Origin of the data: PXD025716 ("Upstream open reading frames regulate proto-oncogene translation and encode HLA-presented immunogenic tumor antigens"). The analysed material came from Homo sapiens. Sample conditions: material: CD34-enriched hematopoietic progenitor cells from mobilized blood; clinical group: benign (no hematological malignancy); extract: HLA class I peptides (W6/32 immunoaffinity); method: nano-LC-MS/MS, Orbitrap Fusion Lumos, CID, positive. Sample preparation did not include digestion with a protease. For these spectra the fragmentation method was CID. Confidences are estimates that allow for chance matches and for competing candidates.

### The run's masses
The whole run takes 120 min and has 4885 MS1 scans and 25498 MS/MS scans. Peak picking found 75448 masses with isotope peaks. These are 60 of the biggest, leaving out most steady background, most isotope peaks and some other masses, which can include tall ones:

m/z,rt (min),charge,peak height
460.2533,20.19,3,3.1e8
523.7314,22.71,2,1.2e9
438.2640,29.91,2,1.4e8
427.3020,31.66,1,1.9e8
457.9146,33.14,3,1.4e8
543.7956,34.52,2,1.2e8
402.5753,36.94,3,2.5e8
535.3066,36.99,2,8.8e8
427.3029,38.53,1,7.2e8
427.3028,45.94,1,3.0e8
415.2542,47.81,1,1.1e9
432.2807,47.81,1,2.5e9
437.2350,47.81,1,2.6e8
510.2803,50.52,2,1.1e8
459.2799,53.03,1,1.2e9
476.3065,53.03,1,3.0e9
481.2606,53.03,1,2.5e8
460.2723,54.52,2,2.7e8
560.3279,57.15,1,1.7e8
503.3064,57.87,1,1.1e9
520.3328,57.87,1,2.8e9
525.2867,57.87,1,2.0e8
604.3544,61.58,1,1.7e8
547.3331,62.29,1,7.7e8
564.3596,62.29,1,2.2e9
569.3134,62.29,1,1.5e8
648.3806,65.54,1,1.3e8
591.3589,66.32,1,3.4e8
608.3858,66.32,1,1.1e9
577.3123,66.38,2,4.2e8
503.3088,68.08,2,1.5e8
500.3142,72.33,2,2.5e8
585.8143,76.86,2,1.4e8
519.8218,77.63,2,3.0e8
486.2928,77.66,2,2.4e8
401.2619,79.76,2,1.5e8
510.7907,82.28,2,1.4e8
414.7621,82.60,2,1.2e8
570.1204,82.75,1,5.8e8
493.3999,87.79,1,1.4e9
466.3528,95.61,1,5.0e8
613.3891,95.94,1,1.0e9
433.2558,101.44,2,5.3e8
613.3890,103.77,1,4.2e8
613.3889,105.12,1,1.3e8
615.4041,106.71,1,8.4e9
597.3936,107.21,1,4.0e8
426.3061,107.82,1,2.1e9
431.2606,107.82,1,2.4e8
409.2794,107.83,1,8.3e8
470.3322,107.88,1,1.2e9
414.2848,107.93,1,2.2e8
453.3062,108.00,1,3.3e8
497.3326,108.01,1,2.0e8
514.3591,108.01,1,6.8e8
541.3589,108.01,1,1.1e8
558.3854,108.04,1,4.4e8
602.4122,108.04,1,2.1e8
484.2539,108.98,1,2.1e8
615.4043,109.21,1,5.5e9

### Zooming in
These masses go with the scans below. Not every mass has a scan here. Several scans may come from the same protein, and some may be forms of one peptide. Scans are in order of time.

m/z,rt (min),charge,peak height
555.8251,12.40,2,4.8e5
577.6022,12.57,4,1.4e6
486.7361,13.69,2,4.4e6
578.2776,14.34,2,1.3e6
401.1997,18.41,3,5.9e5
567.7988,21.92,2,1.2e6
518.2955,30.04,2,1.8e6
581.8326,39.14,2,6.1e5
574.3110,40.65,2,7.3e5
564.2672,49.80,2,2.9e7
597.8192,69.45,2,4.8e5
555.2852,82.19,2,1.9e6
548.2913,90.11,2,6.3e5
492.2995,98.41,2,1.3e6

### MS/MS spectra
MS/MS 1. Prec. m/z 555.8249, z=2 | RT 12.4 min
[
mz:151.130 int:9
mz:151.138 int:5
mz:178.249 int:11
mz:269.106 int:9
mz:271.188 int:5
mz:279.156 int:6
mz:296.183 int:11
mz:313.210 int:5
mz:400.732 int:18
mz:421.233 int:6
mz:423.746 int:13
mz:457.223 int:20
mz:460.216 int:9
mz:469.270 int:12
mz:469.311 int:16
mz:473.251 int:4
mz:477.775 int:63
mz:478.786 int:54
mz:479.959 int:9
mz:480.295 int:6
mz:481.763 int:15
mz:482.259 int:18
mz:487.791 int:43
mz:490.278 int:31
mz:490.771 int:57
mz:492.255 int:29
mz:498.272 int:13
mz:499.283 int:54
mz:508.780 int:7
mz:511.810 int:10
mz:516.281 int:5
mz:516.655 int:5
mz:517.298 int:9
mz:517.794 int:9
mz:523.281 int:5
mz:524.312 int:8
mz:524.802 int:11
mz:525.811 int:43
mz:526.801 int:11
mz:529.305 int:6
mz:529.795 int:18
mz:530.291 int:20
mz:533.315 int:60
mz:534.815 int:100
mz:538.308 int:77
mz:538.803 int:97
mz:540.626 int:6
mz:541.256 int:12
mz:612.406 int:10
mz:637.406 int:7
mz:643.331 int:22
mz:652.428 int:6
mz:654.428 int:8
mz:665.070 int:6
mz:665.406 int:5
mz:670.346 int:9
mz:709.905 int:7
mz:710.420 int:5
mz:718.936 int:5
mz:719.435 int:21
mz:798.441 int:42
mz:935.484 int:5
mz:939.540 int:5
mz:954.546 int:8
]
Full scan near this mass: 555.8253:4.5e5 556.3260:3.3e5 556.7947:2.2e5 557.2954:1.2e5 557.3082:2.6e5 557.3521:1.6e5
What each peak is: 457.22 = y4 | 670.35 = y6 | 798.44 = y7 | 954.55 = y8 | 477.78 = y8^2 | 313.21 = b2 | 654.43 = b5 | 490.28 = b8^2 | 296.18 = b2-NH3 | 637.41 = b5-NH3 | 481.76 = b8-NH3^2
Proposed sequence: RRKGRHMGI, 99%

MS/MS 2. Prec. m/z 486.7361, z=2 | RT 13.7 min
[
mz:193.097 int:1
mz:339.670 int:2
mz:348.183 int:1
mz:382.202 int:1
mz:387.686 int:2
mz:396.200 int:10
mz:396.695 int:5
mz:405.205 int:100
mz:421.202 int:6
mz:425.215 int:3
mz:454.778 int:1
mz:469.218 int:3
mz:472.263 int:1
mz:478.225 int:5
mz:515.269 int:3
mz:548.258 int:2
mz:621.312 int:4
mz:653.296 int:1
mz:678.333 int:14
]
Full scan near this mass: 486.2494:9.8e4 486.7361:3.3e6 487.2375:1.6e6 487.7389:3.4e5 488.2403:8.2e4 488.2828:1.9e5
What each peak is: 425.22 = y3 | 348.18 = y6^2 | 548.26 = b6 | 621.31 = y5-NH3 | 678.33 = y6-NH3 | 339.67 = y6-NH3^2 | 193.10 = a2 | 478.23 = precursor-NH3^2
Proposed sequence: GYGGGRSYR, 90%

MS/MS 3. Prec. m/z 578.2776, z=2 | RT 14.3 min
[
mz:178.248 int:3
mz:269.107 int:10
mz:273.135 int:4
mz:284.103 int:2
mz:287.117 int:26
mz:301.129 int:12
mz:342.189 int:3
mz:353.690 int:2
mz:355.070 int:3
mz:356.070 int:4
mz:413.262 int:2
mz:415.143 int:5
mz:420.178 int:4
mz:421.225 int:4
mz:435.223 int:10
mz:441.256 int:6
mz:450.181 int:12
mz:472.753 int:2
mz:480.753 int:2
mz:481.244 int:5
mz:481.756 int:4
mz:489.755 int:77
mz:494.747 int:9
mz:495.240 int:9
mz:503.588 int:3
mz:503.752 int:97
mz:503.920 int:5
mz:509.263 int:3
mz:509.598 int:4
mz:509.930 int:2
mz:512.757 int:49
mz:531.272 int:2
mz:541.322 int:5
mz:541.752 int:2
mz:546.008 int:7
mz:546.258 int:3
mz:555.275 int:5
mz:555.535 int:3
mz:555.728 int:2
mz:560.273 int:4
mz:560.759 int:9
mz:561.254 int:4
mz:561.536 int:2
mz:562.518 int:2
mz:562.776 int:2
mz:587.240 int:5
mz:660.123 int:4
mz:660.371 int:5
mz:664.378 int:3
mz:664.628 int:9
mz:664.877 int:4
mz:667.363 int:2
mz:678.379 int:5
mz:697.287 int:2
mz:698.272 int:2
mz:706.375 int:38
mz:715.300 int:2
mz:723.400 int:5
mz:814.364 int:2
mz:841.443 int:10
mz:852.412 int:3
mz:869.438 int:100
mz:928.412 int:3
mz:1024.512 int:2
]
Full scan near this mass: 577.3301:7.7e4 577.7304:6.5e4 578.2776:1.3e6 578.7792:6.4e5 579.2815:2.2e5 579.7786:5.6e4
What each peak is: 287.12 = y2 | 450.18 = y3 | 587.24 = y4 | 715.30 = y5 | 814.36 = y6 | 928.41 = y7 | 342.19 = b3 | 441.26 = b4 | 706.38 = b6 | 353.69 = b6^2 | 869.44 = b7 | 435.22 = b7^2 | 503.75 = b8^2 | 269.11 = y2-H2O | 698.27 = y5-NH3 | 852.41 = b7-NH3 | 494.75 = b8-H2O^2 | 495.24 = b8-NH3^2 | 413.26 = a4 | 678.38 = a6 | 841.44 = a7 | 273.14 = HY-CO internal | 301.13 = HY internal
Proposed sequence: ARNVQHYHM, 99%

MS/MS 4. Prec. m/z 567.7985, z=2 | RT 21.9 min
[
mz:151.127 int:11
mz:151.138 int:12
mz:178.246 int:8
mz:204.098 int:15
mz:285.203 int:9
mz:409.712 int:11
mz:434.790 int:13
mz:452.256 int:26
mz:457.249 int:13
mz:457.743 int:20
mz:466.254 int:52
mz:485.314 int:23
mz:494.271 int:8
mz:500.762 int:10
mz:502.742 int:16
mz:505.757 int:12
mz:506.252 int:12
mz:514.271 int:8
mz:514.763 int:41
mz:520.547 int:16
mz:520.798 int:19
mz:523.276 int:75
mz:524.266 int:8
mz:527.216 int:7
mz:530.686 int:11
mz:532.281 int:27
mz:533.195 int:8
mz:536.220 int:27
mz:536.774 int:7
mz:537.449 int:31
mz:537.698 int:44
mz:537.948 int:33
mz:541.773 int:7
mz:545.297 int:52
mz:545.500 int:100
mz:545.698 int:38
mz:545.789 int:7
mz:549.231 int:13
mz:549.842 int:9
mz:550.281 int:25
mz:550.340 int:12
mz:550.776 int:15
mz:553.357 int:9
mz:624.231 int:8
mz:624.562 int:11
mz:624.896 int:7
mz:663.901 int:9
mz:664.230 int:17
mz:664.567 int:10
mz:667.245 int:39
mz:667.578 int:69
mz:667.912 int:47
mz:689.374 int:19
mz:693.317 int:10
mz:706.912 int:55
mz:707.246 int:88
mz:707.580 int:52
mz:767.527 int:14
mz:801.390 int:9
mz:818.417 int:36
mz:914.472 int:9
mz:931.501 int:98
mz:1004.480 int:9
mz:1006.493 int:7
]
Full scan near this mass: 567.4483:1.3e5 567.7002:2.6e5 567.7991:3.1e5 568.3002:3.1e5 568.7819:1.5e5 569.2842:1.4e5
What each peak is: 204.10 = y2 | 1006.49 = y8 | 285.20 = b2 | 689.37 = b5 | 818.42 = b6 | 409.71 = b6^2 | 931.50 = b7 | 466.25 = b7^2 | 523.28 = b8^2 | 801.39 = b6-NH3 | 914.47 = b7-NH3 | 457.25 = b7-H2O^2 | 457.74 = b7-NH3^2 | 514.27 = b8-H2O^2 | 514.76 = b8-NH3^2
Proposed sequence: KRFEQEINA, 99%

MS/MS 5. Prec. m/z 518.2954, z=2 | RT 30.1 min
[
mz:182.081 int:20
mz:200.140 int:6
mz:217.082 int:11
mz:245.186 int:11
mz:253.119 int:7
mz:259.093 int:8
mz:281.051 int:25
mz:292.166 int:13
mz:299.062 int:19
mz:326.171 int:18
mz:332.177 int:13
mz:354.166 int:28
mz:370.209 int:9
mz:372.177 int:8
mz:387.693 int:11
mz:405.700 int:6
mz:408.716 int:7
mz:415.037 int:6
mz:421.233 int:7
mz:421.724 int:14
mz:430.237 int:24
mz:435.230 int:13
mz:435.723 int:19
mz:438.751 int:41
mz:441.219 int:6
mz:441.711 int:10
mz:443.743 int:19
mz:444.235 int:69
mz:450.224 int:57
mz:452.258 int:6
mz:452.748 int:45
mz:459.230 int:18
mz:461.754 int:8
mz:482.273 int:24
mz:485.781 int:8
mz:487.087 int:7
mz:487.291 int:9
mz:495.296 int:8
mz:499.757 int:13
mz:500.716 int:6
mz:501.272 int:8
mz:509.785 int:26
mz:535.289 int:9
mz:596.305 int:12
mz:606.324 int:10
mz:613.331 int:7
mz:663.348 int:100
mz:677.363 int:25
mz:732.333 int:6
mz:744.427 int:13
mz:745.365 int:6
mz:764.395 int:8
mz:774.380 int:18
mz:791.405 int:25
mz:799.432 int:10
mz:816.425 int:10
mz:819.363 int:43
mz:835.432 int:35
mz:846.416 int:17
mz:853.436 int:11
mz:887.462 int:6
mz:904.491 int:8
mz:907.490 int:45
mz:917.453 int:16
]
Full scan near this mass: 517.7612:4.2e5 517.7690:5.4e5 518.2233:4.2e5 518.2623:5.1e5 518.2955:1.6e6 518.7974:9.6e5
What each peak is: 245.19 = y2 | 744.43 = y7 | 907.49 = y8 | 292.17 = b2 | 535.29 = b4 | 606.32 = b5 | 677.36 = b6 | 791.41 = b7 | 904.49 = b8 | 452.75 = b8^2 | 774.38 = b7-NH3 | 387.69 = b7-NH3^2 | 887.46 = b8-NH3 | 443.74 = b8-H2O^2 | 444.24 = b8-NH3^2 | 509.79 = precursor-NH3^2 | 370.21 = AANL internal
Proposed sequence: KYKDAANLL, 99%

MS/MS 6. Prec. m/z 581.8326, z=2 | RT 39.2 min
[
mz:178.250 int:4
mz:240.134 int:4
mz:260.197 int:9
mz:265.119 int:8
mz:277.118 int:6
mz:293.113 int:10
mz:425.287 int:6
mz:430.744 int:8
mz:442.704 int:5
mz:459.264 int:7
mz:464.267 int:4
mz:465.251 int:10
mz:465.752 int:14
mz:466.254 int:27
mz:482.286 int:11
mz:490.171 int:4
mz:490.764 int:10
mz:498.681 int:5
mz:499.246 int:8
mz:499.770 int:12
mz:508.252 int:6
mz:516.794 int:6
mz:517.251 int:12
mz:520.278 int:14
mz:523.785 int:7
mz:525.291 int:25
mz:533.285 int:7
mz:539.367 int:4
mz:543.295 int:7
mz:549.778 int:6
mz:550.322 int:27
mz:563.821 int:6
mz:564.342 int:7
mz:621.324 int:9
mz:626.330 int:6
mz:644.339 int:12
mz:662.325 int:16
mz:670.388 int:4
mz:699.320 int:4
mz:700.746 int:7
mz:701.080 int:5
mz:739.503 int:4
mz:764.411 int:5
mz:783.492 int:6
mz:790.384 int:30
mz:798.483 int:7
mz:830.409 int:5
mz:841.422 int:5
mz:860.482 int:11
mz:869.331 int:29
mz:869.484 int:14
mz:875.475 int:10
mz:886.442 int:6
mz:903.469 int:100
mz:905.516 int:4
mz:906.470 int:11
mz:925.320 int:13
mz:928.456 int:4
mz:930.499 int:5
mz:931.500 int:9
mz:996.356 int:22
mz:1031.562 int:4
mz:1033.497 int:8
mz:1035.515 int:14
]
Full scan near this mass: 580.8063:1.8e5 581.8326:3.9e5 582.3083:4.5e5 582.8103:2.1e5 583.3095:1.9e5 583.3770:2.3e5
What each peak is: 260.20 = y2 | 905.52 = y7 | 533.29 = b4 | 662.33 = b5 | 790.38 = b6 | 903.47 = b7 | 1031.56 = b8 | 886.44 = b7-NH3 | 875.48 = a7
Proposed sequence: TRFQEQLKL, 99%
Another precursor seems to contribute: KEWVTPKEF [z=2] - 520.28 = y4 | 543.30 = b4 | 621.32 = y5 | 644.34 = b5 | 869.48 = b7 | 906.47 = y7 | 1035.52 = y8

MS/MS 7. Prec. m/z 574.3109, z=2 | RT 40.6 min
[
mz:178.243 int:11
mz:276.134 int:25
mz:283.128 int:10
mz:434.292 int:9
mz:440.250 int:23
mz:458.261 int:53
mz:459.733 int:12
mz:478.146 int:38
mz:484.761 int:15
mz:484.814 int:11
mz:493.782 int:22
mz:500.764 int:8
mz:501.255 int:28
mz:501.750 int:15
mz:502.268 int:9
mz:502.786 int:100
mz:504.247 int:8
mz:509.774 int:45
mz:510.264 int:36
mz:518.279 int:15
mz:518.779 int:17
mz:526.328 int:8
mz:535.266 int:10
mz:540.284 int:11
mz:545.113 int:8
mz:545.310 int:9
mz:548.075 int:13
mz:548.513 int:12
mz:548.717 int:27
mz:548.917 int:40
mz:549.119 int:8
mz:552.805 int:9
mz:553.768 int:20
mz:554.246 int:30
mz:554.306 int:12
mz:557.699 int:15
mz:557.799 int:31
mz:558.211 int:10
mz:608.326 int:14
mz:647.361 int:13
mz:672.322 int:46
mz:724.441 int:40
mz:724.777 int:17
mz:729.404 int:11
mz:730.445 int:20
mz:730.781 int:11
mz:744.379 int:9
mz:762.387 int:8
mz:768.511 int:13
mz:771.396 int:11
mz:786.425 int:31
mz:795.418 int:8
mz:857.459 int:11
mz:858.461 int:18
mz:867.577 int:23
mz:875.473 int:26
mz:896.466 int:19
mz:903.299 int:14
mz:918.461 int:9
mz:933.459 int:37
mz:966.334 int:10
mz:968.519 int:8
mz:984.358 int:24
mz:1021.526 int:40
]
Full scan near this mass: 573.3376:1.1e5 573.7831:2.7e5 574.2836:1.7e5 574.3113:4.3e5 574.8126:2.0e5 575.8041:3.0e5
What each peak is: no assignments
Proposed sequence: no reliable match

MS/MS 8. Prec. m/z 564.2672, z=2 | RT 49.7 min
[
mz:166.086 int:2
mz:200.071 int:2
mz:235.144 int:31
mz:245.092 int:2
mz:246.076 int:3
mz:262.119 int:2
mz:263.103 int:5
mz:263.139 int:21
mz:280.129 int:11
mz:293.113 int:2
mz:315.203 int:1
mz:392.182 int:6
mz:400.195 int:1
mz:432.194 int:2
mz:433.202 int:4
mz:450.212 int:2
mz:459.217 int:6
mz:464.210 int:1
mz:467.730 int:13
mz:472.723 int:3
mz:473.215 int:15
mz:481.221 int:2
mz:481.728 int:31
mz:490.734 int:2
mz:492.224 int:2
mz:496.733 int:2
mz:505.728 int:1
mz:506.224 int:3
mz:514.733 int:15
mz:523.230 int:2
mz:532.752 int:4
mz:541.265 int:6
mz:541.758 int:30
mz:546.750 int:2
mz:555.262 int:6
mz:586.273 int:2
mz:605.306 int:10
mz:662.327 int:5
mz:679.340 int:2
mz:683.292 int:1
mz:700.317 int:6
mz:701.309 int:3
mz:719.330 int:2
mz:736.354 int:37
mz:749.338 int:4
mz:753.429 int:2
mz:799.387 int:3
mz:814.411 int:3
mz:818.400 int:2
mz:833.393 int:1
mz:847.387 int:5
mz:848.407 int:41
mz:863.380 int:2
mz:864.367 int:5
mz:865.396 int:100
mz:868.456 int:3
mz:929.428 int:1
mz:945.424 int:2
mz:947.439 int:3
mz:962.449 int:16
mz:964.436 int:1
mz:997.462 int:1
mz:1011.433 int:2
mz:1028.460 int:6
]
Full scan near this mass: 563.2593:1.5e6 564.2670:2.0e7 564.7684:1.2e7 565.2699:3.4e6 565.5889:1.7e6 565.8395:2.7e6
What each peak is: 166.09 = y1 | 280.13 = y2 | 523.23 = y4 | 736.35 = y6 | 865.40 = y7 | 433.20 = y7^2 | 1028.46 = y8 | 514.73 = y8^2 | 263.14 = b2 | 392.18 = b3 | 605.31 = b5 | 662.33 = b6 | 848.41 = b7 | 962.45 = b8 | 481.73 = b8^2 | 262.12 = y2-H2O | 263.10 = y2-NH3 | 719.33 = y6-NH3 | 847.39 = y7-H2O | 1011.43 = y8-NH3 | 505.73 = y8-H2O^2 | 506.22 = y8-NH3^2 | 945.42 = b8-NH3 | 472.72 = b8-H2O^2 | 473.22 = b8-NH3^2 | 235.14 = a2 | 555.26 = precursor-H2O^2 | 293.11 = YE internal | 400.20 = EGRG internal
Proposed sequence: VYEGRGWNF, 99%

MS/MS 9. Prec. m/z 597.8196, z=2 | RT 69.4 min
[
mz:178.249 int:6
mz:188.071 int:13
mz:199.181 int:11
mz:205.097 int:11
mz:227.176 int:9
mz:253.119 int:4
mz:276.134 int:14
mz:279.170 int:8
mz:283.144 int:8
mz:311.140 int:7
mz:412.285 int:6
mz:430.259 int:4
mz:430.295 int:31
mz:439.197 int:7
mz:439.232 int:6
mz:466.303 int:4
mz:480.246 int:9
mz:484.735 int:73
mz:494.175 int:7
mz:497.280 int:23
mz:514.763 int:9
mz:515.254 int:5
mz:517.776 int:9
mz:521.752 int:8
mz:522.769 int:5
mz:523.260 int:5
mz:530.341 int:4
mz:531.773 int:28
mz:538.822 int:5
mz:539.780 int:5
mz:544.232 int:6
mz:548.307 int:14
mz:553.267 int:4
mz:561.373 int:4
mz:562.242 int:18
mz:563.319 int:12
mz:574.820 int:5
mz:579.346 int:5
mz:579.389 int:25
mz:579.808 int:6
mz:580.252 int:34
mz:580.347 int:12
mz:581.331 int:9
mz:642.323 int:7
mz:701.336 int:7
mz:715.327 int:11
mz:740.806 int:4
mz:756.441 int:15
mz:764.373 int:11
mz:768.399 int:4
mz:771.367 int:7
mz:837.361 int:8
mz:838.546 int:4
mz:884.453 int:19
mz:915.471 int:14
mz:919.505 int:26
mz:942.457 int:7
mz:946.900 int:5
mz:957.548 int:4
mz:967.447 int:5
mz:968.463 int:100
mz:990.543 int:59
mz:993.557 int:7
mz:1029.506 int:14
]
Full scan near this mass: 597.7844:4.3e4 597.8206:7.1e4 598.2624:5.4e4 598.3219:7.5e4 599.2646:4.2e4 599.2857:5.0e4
What each peak is: 205.10 = y1 | 276.13 = y2 | 439.20 = y3 | 968.46 = y7 | 484.74 = y7^2 | 227.18 = b2 | 756.44 = b6 | 919.51 = b7 | 990.54 = b8 | 199.18 = a2 | 764.37 = PREFYA internal
Proposed sequence: ILPREFYAW, 99%

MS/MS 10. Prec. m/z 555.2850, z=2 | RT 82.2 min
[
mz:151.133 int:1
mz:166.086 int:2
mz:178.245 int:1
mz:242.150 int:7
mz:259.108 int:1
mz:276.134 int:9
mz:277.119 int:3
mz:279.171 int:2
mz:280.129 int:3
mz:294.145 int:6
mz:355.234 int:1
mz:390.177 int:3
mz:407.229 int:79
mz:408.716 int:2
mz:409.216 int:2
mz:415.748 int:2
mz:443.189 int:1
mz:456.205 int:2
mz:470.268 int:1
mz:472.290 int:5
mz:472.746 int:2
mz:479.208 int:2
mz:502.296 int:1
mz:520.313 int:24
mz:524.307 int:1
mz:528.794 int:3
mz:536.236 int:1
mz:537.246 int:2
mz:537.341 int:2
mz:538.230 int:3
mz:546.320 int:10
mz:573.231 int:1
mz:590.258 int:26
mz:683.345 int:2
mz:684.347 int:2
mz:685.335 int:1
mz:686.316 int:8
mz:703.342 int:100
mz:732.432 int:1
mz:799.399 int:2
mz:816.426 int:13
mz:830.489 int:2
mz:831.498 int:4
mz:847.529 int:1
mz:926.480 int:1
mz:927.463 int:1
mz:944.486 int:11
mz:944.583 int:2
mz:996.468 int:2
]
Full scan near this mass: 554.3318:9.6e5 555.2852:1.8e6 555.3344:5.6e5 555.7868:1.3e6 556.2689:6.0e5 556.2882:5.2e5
What each peak is: 166.09 = y1 | 294.15 = y2 | 407.23 = y3 | 520.31 = y4 | 443.19 = b4 | 590.26 = b5 | 703.34 = b6 | 816.43 = b7 | 944.49 = b8 | 276.13 = y2-H2O | 277.12 = y2-NH3 | 573.23 = b5-NH3 | 685.34 = b6-H2O | 686.32 = b6-NH3 | 799.40 = b7-NH3 | 926.48 = b8-H2O | 927.46 = b8-NH3 | 242.15 = IQ internal | 355.23 = IIQ internal | 390.18 = QNF internal
Proposed sequence: AEQNFIIQF, 90%; alternatively ADFQQILQF, 5%
The evidence is split between these peptides.

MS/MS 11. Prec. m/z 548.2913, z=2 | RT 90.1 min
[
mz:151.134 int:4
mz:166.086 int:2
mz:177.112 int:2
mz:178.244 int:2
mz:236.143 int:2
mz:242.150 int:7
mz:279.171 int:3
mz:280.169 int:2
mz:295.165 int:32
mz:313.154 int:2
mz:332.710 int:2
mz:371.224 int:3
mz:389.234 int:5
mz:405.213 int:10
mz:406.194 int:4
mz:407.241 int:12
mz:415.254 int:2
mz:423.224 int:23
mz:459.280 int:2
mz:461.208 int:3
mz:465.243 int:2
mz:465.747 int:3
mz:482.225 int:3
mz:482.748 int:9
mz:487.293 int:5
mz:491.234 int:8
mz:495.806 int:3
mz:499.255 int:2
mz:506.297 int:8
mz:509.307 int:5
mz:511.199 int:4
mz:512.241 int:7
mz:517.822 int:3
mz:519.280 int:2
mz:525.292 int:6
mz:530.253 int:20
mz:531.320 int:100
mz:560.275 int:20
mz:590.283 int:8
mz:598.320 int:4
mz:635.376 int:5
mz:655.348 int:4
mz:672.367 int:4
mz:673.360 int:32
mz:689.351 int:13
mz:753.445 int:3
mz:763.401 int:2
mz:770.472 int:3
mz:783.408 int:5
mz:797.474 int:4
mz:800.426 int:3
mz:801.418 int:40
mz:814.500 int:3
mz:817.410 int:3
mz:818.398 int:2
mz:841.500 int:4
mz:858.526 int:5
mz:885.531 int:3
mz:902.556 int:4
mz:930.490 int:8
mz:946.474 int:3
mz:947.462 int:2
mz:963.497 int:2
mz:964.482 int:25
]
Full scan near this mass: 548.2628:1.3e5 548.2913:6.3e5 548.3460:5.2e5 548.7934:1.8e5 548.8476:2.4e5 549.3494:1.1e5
What each peak is: 295.17 = y2 | 423.22 = y3 | 635.38 = y5 | 461.21 = b4 | 560.28 = b5 | 673.36 = b6 | 801.42 = b7 | 964.48 = b8 | 405.21 = y3-H2O | 406.19 = y3-NH3 | 519.28 = y4-NH3 | 655.35 = b6-H2O | 783.41 = b7-H2O | 946.47 = b8-H2O | 947.46 = b8-NH3
Proposed sequence: MLSEVLQYI, 99%

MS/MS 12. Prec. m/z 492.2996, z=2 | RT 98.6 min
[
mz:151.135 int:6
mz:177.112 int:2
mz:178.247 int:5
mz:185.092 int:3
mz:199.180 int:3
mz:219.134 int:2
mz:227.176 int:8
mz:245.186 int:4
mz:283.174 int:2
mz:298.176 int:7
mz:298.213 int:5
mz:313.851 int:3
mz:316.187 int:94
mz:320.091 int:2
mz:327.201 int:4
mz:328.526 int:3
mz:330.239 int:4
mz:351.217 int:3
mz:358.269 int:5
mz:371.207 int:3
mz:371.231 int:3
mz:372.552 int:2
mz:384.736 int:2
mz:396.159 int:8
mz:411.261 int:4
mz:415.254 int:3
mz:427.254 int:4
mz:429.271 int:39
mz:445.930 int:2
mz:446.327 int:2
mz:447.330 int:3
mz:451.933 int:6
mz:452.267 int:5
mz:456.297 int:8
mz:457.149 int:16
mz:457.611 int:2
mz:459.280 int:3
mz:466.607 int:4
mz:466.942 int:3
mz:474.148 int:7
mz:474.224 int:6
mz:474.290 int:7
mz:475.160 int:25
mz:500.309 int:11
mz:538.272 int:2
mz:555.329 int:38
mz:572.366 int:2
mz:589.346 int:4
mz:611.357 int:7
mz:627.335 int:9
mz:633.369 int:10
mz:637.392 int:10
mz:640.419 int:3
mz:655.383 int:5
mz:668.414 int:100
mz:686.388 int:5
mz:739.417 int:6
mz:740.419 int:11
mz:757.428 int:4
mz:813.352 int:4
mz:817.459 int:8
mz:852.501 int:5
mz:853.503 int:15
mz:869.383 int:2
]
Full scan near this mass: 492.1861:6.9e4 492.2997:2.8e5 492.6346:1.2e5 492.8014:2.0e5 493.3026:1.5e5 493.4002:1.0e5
What each peak is: 219.13 = y2 | 316.19 = y3 | 429.27 = y4 | 500.31 = y5 | 686.39 = y6 | 757.43 = y7 | 227.18 = b2 | 298.21 = b3 | 555.33 = b5 | 668.41 = b6 | 852.50 = b8 | 298.18 = y3-H2O | 411.26 = y4-H2O | 739.42 = y7-H2O | 199.18 = a2 | 640.42 = a6 | 185.09 = PS internal | 371.21 = LAW internal
Proposed sequence: LLAWALPSL, 99%

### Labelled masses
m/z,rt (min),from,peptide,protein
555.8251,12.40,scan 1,RRKGRHMGI,RPL19
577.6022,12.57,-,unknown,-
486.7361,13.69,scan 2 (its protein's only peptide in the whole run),GYGGGRSYR,"KRT77 (or a close relative), a contaminant (rests on one peptide)"
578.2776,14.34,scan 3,ARNVQHYHM,PGLYRP1
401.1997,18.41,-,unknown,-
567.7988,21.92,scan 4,KRFEQEINA,STK10
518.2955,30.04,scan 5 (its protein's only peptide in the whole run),KYKDAANLL,KLC1 (rests on one peptide)
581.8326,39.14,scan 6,TRFQEQLKL,STK10
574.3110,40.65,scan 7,unknown,-
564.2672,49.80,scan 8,VYEGRGWNF,PGLYRP1
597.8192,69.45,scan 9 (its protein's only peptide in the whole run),ILPREFYAW,ZSCAN25 (rests on one peptide)
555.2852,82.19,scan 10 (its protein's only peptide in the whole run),AEQNFIIQF,CLEC4D (rests on one peptide)
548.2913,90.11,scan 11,MLSEVLQYI,TADA2A
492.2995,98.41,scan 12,LLAWALPSL,PGLYRP1

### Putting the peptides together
- Scans 3, 8 and 12: 3 peptides of Peptidoglycan recognition protein 1 (PGLYRP1, O75594). These scans cover residues 7-15, 77-85 and 105-113 of its 196 residues.
- Scans 4 and 6: 2 peptides of Serine/threonine-protein kinase 10 (STK10, O94804). These scans cover residues 596-604 and 651-659 of its 968 residues.